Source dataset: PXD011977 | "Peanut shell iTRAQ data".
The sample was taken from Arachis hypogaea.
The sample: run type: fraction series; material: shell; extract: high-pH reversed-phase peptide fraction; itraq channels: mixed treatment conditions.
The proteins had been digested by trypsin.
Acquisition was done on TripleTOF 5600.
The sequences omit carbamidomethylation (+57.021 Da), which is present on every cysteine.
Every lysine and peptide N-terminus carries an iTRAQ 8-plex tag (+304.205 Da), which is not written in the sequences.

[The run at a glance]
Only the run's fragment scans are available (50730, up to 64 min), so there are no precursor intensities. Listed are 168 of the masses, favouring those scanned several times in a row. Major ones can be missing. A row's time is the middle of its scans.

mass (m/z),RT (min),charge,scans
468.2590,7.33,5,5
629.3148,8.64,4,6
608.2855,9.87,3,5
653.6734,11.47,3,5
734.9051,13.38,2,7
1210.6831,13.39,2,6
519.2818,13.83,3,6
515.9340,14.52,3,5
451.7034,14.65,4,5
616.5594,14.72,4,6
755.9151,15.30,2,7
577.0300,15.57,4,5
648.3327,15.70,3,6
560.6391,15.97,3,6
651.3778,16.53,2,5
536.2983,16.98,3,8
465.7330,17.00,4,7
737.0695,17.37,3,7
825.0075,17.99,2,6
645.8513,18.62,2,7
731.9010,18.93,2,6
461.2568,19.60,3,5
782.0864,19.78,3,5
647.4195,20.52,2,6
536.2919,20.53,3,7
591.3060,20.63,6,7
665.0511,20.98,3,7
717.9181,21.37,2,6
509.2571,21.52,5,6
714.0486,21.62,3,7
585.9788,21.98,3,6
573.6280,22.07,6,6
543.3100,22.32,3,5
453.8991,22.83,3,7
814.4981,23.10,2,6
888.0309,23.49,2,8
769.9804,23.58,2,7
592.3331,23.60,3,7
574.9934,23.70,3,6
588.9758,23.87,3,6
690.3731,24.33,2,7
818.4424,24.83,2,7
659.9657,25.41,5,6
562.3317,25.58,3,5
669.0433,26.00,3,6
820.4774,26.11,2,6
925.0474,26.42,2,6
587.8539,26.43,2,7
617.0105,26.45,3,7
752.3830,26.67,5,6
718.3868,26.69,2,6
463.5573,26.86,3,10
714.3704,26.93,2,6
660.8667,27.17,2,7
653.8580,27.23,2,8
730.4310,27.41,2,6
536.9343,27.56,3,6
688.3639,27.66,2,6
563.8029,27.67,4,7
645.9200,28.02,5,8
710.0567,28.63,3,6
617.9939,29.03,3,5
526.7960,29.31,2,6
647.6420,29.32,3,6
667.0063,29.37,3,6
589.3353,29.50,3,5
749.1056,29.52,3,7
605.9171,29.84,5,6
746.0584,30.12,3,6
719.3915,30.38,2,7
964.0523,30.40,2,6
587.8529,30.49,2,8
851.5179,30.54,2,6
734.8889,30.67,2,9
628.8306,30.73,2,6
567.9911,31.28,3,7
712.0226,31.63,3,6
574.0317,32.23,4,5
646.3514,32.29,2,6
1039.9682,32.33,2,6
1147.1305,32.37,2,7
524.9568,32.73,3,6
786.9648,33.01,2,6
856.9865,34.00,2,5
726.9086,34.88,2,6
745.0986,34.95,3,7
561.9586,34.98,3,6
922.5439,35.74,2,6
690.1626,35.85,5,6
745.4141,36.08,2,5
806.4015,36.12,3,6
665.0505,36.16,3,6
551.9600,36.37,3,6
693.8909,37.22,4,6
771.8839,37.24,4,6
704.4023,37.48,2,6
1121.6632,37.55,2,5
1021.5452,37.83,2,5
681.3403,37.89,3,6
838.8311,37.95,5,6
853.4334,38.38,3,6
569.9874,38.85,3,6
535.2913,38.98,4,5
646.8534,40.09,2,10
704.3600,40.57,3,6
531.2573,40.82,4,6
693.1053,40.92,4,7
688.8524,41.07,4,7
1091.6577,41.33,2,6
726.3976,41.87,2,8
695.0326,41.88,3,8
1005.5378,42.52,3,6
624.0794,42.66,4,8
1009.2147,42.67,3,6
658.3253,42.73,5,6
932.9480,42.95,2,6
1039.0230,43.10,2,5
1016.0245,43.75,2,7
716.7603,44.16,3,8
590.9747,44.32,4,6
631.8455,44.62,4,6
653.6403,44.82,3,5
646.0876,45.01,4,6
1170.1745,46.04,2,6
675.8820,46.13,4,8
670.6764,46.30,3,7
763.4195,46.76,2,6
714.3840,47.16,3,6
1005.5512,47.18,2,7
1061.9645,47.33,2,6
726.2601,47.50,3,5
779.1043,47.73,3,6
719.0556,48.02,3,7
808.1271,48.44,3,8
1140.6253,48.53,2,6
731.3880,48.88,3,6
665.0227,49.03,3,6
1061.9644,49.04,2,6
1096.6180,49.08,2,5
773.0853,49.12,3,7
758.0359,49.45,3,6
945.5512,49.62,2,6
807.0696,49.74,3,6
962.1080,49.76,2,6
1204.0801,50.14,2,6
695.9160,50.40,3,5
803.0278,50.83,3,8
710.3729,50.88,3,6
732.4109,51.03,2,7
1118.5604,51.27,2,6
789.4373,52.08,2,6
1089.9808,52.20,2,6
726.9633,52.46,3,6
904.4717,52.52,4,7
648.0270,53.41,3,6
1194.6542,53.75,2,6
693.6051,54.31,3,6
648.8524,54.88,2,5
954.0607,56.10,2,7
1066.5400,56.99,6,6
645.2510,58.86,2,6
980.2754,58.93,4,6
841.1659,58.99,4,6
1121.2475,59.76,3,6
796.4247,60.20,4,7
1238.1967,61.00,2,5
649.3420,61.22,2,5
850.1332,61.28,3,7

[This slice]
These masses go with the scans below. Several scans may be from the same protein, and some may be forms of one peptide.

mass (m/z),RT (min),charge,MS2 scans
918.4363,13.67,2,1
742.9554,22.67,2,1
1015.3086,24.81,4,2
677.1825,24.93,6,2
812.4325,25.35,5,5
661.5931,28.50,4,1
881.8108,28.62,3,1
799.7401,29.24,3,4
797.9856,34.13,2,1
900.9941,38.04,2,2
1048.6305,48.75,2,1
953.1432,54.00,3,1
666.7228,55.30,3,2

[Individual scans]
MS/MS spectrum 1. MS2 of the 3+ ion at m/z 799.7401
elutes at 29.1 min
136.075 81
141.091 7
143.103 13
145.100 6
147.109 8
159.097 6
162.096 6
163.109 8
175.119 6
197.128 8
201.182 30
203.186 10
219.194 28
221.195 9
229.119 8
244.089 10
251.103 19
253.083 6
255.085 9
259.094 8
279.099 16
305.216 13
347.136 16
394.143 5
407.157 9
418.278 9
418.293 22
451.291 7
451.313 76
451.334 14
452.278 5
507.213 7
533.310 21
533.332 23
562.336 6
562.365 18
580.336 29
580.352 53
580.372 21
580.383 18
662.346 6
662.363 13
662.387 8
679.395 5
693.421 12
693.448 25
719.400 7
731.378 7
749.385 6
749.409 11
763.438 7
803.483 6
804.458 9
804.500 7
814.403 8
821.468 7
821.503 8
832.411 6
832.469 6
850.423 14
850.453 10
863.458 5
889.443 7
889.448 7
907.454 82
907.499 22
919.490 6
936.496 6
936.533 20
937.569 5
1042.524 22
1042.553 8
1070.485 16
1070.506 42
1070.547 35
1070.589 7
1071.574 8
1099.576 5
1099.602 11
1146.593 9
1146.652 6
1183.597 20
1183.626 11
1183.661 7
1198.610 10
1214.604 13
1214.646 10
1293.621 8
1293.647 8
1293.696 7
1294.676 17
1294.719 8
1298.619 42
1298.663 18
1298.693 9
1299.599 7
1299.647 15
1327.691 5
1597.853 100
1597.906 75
Suggested sequence: LDESTGYIDYDQLEK
P(correct): 99%
From: Serine hydroxymethyltransferase (Ahy_A07g036655, A0A445CGM8)
Fragment matches: 907.454 -> b6; 136.075 -> immonium Y; 451.313 -> y1; 580.352 -> y2; 1070.547 -> b7; 693.448 -> y3; 533.332 -> b2; 418.293 -> b1; 936.533 -> y5; 1298.663 -> b9; 662.363 -> b3; 305.216 -> intact tag; 1214.604 -> y7; 749.409 -> b4; 1099.602 -> y6; 1183.626 -> b8; 850.453 -> b5; 407.157 -> int YDQ; 821.503 -> y4; 889.448 -> b6-H2O; 731.378 -> b4-H2O; 507.213 -> int IDYD; 919.490 -> y5-NH3; 803.483 -> y4-H2O; 1327.691 -> y8

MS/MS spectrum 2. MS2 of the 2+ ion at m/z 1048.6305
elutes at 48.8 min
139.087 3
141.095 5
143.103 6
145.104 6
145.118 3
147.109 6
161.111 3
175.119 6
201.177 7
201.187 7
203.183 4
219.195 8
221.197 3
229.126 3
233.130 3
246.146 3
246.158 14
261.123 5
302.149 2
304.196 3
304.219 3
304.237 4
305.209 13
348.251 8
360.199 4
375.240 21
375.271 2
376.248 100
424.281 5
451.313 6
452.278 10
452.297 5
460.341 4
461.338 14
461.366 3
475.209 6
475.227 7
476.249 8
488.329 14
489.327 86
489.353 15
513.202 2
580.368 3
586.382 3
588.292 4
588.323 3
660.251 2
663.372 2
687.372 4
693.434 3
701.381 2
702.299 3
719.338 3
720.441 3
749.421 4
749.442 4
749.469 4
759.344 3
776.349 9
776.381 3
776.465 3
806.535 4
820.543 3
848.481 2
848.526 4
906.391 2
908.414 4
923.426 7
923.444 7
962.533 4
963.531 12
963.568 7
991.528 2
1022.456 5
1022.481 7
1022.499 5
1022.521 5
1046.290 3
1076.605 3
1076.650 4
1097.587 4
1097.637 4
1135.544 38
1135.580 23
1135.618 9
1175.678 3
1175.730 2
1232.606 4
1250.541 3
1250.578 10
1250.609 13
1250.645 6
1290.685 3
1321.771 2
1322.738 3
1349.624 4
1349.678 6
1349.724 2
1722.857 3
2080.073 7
Suggested sequence: FPNISAGAIDLLEK
P(correct): 90%
From: a variant or close relative of Mitogen-activated protein kinase (Ahy_A04g018111, A0A444ZMP3)
Fragment matches: 305.209 -> intact tag; 452.278 -> b1; 451.313 -> y1; 424.281 -> a1; 806.535 -> y4; 1175.678 -> b9; 693.434 -> y3; 1290.685 -> b10; 776.465 -> b4; 580.368 -> y2; 991.528 -> b7; 663.372 -> b3
Probable second peptide in the scan: ALPYVDIVFGNETEAR/2 at m/z 1049.58, with 175.119 -> y1; 489.327 -> b2; 586.382 -> b3; 749.442 -> b4; 776.349 -> y7; 1022.481 -> y9; 1722.857 -> y15

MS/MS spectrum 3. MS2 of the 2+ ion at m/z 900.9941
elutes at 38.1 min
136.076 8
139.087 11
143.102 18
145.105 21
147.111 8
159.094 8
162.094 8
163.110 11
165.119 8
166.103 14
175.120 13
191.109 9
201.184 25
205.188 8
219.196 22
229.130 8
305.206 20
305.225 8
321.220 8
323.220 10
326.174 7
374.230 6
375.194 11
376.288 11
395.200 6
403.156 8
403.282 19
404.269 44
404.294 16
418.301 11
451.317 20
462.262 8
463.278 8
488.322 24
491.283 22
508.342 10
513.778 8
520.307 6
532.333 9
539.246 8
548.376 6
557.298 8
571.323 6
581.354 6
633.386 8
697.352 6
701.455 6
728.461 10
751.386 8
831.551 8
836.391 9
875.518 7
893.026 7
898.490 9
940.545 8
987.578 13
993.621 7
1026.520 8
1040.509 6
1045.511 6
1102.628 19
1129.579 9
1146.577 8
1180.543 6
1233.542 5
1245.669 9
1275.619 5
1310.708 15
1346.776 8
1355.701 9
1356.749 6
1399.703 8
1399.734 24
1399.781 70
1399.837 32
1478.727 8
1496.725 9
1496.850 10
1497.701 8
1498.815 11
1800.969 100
Suggested sequence: GEPYFFTFGK
P(correct): 90%
From: peptidylprolyl isomerase (Ahy_B01g053247, A0A445ARD4)
Fragment matches: 1800.969 -> prec; 491.283 -> b2; 451.317 -> y1; 1310.708 -> y8; 508.342 -> y2; 1146.577 -> b7; 751.386 -> b4; 136.076 -> immonium Y; 463.278 -> a2; 1045.511 -> b6; 1275.619 -> b8-H2O

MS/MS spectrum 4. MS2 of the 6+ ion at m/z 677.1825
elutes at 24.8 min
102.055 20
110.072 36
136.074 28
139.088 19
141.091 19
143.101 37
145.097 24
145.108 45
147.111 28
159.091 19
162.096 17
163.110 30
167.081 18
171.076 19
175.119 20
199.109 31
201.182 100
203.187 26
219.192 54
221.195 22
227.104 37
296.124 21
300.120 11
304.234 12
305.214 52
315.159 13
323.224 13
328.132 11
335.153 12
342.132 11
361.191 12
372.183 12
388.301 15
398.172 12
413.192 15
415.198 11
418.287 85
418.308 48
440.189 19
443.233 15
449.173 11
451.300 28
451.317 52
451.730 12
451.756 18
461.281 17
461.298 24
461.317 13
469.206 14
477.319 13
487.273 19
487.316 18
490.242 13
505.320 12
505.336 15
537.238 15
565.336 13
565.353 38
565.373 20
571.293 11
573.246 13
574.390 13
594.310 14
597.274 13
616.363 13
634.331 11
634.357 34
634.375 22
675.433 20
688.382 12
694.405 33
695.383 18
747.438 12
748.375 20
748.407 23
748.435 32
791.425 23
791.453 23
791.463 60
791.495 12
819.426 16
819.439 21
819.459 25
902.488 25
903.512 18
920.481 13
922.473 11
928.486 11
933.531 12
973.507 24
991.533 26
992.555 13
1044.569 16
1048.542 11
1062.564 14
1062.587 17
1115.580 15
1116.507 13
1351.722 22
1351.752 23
Suggested sequence: LSENATAAASTEVEIKPSETSAIASAEPENK
P(correct): 90%
From: HMA domain-containing protein (Ahy_A02g008414, A0A445EEB0)
Fragment matches: 305.214 -> intact tag; 451.317 -> y1; 565.353 -> y2; 694.405 -> y3; 991.533 -> b7; 902.488 -> b6-H2O; 819.459 -> b5; 973.507 -> b7-H2O; 791.453 -> y4; 748.407 -> b4; 634.375 -> b3; 102.055 -> immonium E; 487.273 -> y6-H2O 2+; 451.756 -> y5-H2O 2+; 487.316 -> b2-H2O; 1044.569 -> b8-H2O; 1115.580 -> b9-H2O; 505.336 -> b2; 1062.564 -> b8; 616.363 -> b3-H2O; 920.481 -> b6

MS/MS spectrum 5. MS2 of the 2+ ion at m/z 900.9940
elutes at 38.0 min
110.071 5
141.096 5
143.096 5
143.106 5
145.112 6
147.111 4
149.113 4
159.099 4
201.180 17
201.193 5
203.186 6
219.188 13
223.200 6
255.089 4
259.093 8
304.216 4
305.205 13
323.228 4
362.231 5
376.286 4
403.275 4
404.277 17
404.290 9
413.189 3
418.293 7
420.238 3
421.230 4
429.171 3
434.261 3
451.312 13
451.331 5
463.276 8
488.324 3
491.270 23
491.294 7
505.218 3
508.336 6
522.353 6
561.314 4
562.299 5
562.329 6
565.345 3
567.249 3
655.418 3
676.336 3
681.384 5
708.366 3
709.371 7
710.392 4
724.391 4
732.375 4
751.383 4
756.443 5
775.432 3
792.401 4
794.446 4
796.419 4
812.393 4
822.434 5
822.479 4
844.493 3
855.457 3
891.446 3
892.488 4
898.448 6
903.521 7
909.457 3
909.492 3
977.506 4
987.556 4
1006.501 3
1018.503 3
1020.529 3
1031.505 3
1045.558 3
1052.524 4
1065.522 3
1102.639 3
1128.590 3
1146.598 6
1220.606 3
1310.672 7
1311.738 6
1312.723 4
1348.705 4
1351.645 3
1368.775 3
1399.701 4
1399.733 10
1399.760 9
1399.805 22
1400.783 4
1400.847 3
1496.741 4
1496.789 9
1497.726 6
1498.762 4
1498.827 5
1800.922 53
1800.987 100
The same precursor as scan 3 and at about the same time. The peaks in common include scan 3's b4, y1 and y2.
Suggested sequence: GEPYFFTFGK
P(correct): 90%
From: peptidylprolyl isomerase (Ahy_B01g053247, A0A445ARD4)
Fragment matches: 491.270 -> b2; 451.312 -> y1; 463.276 -> a2; 903.521 -> y5; 1310.672 -> y8; 898.448 -> b5; 508.336 -> y2; 362.231 -> b1; 756.443 -> y4; 751.383 -> b4; 892.488 -> prec-NH3 2+

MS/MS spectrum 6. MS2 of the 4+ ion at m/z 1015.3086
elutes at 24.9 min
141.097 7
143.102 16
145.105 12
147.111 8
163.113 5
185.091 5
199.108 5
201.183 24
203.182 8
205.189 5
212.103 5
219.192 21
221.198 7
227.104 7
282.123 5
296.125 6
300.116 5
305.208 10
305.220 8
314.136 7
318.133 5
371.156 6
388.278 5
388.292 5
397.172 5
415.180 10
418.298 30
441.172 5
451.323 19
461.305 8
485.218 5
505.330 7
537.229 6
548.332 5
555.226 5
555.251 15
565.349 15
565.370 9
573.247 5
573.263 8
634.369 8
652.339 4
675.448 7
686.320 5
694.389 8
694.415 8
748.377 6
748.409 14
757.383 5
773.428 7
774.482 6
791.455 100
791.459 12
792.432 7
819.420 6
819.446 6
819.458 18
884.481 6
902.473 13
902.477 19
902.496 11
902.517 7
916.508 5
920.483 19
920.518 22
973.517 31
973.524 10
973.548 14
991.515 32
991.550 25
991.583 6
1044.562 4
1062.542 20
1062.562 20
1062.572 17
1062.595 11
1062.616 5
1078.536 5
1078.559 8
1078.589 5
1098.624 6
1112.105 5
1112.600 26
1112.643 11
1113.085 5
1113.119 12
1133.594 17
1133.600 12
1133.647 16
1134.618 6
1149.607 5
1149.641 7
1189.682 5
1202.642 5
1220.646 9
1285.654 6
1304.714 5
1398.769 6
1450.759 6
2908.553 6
The same neutral mass as scan 4, in a different charge state and at about the same time. Recurring here: that scan's b4, b5, b6, b7, b8, y1, y3 and y4.
Suggested sequence: LSENATAAASTEVEIKPSETSAIASAEPENK
P(correct): 99%
From: HMA domain-containing protein (Ahy_A02g008414, A0A445EEB0)
Fragment matches: 791.455 -> y4; 418.298 -> b1; 1112.600 -> b16 2+; 991.550 -> b7; 451.323 -> y1; 920.483 -> b6; 1062.572 -> b8; 748.409 -> b4; 1133.600 -> b9; 902.496 -> b6-H2O; 415.180 -> int PSET; 973.524 -> b7-H2O; 565.370 -> y2; 1220.646 -> b10; 1078.559 -> y7; 634.369 -> b3; 694.415 -> y3; 505.330 -> b2; 314.136 -> int PSE; 2908.553 -> y22-NH3; 296.125 -> int PSE-H2O; 1450.759 -> b12; 819.446 -> b5; 1149.607 -> y8; 573.247 -> int PSETSA; 1304.714 -> y19 2+; 1202.642 -> b10-H2O; 548.332 -> y2-NH3; 1044.562 -> b8-H2O

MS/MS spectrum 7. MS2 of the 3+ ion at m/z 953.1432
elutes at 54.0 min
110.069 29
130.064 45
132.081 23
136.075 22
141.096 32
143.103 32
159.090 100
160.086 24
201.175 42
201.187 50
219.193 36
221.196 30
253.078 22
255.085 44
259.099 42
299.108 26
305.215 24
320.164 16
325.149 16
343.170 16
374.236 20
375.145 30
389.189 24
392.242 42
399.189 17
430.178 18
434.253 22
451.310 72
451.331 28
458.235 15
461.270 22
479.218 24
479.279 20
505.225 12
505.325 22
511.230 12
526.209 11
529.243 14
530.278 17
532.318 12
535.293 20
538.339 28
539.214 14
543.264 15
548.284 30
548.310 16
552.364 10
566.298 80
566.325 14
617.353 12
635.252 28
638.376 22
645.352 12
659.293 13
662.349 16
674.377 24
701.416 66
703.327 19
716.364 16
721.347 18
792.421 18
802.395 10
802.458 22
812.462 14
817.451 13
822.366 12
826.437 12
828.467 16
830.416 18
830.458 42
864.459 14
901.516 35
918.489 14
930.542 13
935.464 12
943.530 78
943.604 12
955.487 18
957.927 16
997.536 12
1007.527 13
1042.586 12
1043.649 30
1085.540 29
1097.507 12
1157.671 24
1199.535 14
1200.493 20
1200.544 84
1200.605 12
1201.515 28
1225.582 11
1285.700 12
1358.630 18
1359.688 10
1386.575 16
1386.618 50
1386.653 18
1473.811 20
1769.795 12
Suggested sequence: SSSPYQMDWWENVLEYSK
P(correct): 99%
From: Nuclear pore complex protein Nup85 (Ahy_B06g085370, A0A444YUB1)
Fragment matches: 159.090 -> immonium W; 1200.544 -> b8; 566.298 -> b3; 943.530 -> y5; 451.310 -> y1; 701.416 -> y3; 1386.618 -> b9; 830.458 -> y4; 392.242 -> b1; 1085.540 -> b7; 635.252 -> int PYQMD; 305.215 -> intact tag; 136.075 -> immonium Y; 461.270 -> b2-H2O; 479.279 -> b2; 1358.630 -> a9; 812.462 -> y4-H2O; 529.243 -> int WENV; 645.352 -> b4-H2O; 1285.700 -> y8; 826.437 -> b5

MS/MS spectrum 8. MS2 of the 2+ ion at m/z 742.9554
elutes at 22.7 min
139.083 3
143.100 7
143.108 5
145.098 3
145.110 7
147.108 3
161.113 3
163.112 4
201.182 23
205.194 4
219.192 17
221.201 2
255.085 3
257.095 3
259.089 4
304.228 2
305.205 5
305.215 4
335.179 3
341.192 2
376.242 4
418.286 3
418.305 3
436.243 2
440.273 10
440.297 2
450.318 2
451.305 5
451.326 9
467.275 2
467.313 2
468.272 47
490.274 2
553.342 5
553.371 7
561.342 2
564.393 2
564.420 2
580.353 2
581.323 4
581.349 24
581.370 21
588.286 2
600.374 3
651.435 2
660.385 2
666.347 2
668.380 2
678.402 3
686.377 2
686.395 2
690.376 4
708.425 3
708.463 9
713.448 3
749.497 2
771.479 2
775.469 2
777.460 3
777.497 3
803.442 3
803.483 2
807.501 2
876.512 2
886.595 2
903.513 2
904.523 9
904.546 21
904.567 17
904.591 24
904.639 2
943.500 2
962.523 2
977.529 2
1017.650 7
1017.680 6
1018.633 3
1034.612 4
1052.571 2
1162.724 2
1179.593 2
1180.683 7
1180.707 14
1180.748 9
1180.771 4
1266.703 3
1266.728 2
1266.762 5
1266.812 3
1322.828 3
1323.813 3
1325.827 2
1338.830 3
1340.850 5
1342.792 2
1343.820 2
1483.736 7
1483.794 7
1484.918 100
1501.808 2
Suggested sequence: YLPVGSLK
P(correct): 99%
From: FAS1 domain-containing protein (Ahy_A04g018545, A0A445DDZ5)
Fragment matches: 1484.918 -> prec; 468.272 -> b1; 581.370 -> b2; 904.567 -> y6; 440.273 -> a1; 451.326 -> y1; 708.463 -> y4; 1017.650 -> y7; 553.371 -> a2; 1034.612 -> b7; 777.460 -> b4; 678.402 -> b3; 564.393 -> y2; 660.385 -> b3-H2O; 651.435 -> y3; 903.513 -> b6-H2O

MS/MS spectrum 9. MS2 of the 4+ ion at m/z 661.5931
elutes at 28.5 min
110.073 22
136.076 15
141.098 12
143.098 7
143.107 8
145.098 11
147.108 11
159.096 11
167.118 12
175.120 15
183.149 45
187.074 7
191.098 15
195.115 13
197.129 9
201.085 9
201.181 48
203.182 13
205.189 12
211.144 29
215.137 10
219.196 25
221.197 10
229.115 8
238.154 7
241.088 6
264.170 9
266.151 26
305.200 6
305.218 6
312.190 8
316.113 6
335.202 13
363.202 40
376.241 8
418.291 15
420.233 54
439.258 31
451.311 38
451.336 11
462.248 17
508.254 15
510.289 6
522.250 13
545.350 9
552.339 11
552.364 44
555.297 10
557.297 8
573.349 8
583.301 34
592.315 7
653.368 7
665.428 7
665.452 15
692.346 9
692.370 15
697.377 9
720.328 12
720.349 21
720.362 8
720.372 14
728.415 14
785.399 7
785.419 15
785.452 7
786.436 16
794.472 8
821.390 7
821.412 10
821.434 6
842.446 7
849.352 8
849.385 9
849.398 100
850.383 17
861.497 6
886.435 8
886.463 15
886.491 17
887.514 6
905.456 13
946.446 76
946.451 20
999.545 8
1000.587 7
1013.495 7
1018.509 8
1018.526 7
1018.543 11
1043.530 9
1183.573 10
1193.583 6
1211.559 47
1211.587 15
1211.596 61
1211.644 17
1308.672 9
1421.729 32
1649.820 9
Suggested sequence: DYHEPPPAPLIDAEELTK
P(correct): 99%
From: Aquaporin (Ahy_A03g016878, A0A445E4L0)
Fragment matches: 849.398 -> b4; 1211.596 -> b8; 420.233 -> b1; 552.364 -> y2; 363.202 -> int PPPA; 451.311 -> y1; 583.301 -> b2; 1421.729 -> b10; 110.073 -> immonium H; 946.451 -> b5; 136.076 -> immonium Y; 665.452 -> y3; 692.370 -> a3; 522.250 -> b6 2+; 555.297 -> y7 2+; 1308.672 -> b9; 1649.820 -> b12; 1043.530 -> b6; 720.362 -> b3; 510.289 -> int PLIDA; 1193.583 -> b8-H2O; 316.113 -> int DAE

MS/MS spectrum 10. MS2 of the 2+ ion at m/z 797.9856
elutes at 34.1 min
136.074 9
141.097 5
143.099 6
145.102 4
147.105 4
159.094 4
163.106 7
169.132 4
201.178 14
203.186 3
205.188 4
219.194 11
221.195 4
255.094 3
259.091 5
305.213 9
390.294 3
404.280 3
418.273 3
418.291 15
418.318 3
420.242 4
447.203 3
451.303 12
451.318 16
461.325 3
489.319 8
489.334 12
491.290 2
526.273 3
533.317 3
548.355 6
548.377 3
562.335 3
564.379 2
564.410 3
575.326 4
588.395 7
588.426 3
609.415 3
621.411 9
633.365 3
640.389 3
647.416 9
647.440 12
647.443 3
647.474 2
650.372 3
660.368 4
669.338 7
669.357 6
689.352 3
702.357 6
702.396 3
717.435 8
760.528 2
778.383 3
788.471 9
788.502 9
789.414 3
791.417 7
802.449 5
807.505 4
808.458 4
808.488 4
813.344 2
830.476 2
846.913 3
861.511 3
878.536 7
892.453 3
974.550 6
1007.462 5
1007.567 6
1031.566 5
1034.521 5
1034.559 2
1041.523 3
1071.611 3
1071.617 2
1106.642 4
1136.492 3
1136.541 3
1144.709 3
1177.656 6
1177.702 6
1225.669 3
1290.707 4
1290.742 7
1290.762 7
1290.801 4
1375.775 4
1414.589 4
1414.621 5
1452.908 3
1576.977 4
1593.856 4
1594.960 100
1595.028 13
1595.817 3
Suggested sequence: LAVEAWGLK
P(correct): 99%
From: Aminotransferase class V domain-containing protein (Ahy_A07g031456, A0A445C415)
Fragment matches: 1594.960 -> prec; 451.318 -> y1; 418.291 -> b1; 489.334 -> b2; 788.471 -> b5; 621.411 -> y3; 717.435 -> b4; 878.536 -> y5; 588.395 -> b3; 974.550 -> b6; 1177.702 -> y8; 1007.567 -> y6; 1031.566 -> b7; 1106.642 -> y7; 807.505 -> y4; 159.094 -> immonium W; 861.511 -> y5-NH3; 390.294 -> a1; 564.410 -> y2

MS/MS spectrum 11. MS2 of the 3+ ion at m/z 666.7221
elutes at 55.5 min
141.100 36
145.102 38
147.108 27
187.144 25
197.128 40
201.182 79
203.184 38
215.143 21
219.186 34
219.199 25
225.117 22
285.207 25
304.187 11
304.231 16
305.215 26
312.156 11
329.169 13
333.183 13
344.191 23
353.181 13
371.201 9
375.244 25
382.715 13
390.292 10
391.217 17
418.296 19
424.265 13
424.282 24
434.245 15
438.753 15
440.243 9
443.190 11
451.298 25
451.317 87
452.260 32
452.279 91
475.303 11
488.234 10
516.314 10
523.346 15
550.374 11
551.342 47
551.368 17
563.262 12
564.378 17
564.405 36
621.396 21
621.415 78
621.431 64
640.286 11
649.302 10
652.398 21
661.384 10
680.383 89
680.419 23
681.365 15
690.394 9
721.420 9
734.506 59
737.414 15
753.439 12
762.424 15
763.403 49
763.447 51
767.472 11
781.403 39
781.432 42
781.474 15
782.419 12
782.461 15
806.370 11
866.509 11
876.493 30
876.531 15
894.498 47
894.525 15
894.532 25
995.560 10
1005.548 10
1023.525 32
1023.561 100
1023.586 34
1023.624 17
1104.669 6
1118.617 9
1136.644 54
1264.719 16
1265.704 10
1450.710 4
Suggested sequence: FVETIELQIGLK
P(correct): 99%
From: 60S ribosomal protein L10a (Ahy_A02g007146, A0A445EBM0)
Fragment matches: 1023.561 -> b6; 452.279 -> b1; 680.383 -> b3; 451.317 -> y1; 621.431 -> y3; 734.506 -> y4; 1136.644 -> b7; 551.342 -> b2; 781.432 -> b4; 564.405 -> y2; 424.282 -> a1; 652.398 -> a3; 1264.719 -> b8; 523.346 -> a2; 876.531 -> b5-H2O; 894.525 -> b5; 753.439 -> a4; 516.314 -> y11 3+; 1005.548 -> b6-H2O

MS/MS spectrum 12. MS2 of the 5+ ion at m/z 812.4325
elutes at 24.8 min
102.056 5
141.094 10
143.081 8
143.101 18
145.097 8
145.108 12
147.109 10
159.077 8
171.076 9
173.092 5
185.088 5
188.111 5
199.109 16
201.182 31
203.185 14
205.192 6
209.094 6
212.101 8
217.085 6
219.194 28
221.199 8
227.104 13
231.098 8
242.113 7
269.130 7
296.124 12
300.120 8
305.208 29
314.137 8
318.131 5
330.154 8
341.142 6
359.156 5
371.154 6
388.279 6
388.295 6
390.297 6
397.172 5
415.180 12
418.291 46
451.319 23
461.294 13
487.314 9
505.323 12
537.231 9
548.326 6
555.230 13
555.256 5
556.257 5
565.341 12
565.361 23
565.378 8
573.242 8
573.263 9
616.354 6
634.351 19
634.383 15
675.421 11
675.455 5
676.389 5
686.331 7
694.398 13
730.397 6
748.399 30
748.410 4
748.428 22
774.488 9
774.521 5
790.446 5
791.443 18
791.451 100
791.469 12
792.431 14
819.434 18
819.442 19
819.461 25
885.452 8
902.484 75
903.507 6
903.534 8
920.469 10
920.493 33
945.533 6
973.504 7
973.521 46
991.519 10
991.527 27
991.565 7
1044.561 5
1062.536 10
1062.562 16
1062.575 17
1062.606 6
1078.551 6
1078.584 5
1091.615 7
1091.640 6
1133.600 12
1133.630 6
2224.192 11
Same neutral mass as scan 4, at another charge and at about the same time. Recurring here: that scan's b5, b6, b7, b8, y1, y2, y3 and y4.
Suggested sequence: LSENATAAASTEVEIKPSETSAIASAEPENK
P(correct): 98%
From: HMA domain-containing protein (Ahy_A02g008414, A0A445EEB0)
Fragment matches: 791.451 -> y4; 902.484 -> b6-H2O; 418.291 -> b1; 973.521 -> b7-H2O; 920.493 -> b6; 305.208 -> intact tag; 991.527 -> b7; 565.361 -> y2; 451.319 -> y1; 819.442 -> b5; 1062.575 -> b8; 634.383 -> b3; 694.398 -> y3; 1133.600 -> b9; 415.180 -> int PSET; 505.323 -> b2; 2224.192 -> b16; 487.314 -> b2-H2O; 231.098 -> int TE; 143.081 -> int AA; 159.077 -> int AS; 145.097 -> int AT-CO; 548.326 -> y2-NH3; 730.397 -> b4-H2O; 341.142 -> int PEN; 616.354 -> b3-H2O; 390.297 -> a1; 676.389 -> y3-H2O; 359.156 -> int ASAE; 173.092 -> int AT; 1044.561 -> b8-H2O; 1078.584 -> y7; 748.410 -> b4

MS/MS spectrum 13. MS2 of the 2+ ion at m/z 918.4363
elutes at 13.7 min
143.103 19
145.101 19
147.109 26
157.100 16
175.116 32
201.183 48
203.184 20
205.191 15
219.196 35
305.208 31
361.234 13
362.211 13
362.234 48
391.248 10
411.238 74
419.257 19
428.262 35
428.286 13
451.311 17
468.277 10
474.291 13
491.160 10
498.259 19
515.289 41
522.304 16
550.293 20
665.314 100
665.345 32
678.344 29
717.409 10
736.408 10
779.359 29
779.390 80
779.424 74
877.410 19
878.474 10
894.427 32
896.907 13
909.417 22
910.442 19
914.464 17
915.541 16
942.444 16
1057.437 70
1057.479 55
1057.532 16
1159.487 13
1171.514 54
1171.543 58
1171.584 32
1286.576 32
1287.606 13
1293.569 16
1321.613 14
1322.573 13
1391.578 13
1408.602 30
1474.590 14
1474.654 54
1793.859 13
Suggested sequence: GGMDNYDTYSPGVR
P(correct): 99%
From: Alkaline/neutral invertase (DS421_19g666290, A0A6B9VFP4)
Fragment matches: 665.314 -> b4; 779.390 -> y7; 411.238 -> y4-NH3; 1057.437 -> b7; 1171.543 -> y10; 1057.479 -> y9; 1474.654 -> y13; 362.234 -> b1; 515.289 -> y5; 428.262 -> y4; 175.116 -> y1; 1286.576 -> y11; 894.427 -> y8; 305.208 -> intact tag; 1408.602 -> b10; 779.359 -> b5; 678.344 -> y6; 909.417 -> prec-H2O 2+; 550.293 -> b3; 498.259 -> y5-NH3; 419.257 -> b2; 877.410 -> y8-NH3; 522.304 -> a3; 942.444 -> b6; 1391.578 -> b10-NH3

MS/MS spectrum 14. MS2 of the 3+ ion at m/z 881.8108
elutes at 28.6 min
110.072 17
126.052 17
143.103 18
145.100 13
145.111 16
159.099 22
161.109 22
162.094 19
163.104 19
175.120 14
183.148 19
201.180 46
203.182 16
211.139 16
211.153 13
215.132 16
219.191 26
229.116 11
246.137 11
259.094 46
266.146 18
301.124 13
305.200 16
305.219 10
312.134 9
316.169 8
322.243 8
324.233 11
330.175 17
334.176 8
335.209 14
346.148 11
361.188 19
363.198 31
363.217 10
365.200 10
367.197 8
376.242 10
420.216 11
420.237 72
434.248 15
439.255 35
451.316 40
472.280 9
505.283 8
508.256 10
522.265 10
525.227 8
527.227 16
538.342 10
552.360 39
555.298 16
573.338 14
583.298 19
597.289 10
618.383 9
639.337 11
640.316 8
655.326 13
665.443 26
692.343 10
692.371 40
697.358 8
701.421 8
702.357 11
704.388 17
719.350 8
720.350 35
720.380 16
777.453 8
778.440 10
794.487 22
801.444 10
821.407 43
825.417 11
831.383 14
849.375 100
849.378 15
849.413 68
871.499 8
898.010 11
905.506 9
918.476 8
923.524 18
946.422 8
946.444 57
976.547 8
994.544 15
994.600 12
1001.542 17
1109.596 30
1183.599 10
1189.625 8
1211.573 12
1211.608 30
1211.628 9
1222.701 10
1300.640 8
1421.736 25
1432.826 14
The same neutral mass as scan 9, at another charge and at about the same time. The peaks in common include scan 9's b4, b5, b8, b10, y1, y2, y3 and y7 2+.
Suggested sequence: DYHEPPPAPLIDAEELTK
P(correct): 99%
From: Aquaporin (Ahy_A03g016878, A0A445E4L0)
Fragment matches: 420.237 -> b1; 849.413 -> b4; 946.444 -> b5; 821.407 -> a4; 692.371 -> a3; 451.316 -> y1; 552.360 -> y2; 439.255 -> int PLID; 720.350 -> b3; 363.198 -> int PPPA; 1211.608 -> b8; 1109.596 -> y7; 665.443 -> y3; 1421.736 -> b10; 794.487 -> y4; 583.298 -> b2; 923.524 -> y5; 266.146 -> int PPA; 110.072 -> immonium H; 555.298 -> y7 2+; 831.383 -> b4-H2O; 1432.826 -> y10; 573.338 -> int PPPAPL; 825.417 -> b12 2+; 898.010 -> y14 2+; 702.357 -> b3-H2O; 522.265 -> b6 2+; 1222.701 -> y8; 597.289 -> b8-H2O 2+; 1183.599 -> a8; 905.506 -> y5-H2O; 777.453 -> y4-NH3; 976.547 -> y6-H2O

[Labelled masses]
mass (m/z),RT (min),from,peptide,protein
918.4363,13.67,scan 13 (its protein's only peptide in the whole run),GGMDNYDTYSPGVR,Alkaline/neutral invertase (A0A6B9VFP4) (rests on one peptide)
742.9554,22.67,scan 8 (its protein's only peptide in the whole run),YLPVGSLK,FAS1 domain-containing protein (A0A445DDZ5) (rests on one peptide)
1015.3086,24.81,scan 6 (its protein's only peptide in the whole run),LSENATAAASTEVEIKPSETSAIASAEPENK,HMA domain-containing protein (A0A445EEB0) (rests on one peptide)
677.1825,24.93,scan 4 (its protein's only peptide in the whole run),LSENATAAASTEVEIKPSETSAIASAEPENK,HMA domain-containing protein (A0A445EEB0) (rests on one peptide)
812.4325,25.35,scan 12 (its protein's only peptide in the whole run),LSENATAAASTEVEIKPSETSAIASAEPENK,HMA domain-containing protein (A0A445EEB0) (rests on one peptide)
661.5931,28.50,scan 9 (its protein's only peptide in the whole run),DYHEPPPAPLIDAEELTK,Aquaporin (A0A445E4L0) (rests on one peptide)
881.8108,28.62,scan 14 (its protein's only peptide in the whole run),DYHEPPPAPLIDAEELTK,Aquaporin (A0A445E4L0) (rests on one peptide)
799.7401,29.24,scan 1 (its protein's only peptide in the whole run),LDESTGYIDYDQLEK,Serine hydroxymethyltransferase (A0A445CGM8) (rests on one peptide)
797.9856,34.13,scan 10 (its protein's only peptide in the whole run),LAVEAWGLK,Aminotransferase class V domain-containing protein (A0A445C415) (rests on one peptide)
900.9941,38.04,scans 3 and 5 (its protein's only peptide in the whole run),GEPYFFTFGK,peptidylprolyl isomerase (A0A445ARD4) (rests on one peptide)
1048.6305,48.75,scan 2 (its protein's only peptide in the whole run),FPNISAGAIDLLEK,a variant or close relative of Mitogen-activated protein kinase (A0A444ZMP3) (rests on one peptide)
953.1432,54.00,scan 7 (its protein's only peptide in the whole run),SSSPYQMDWWENVLEYSK,Nuclear pore complex protein Nup85 (A0A444YUB1) (rests on one peptide)
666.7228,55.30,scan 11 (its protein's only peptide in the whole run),FVETIELQIGLK,60S ribosomal protein L10a (A0A445EBM0) (rests on one peptide)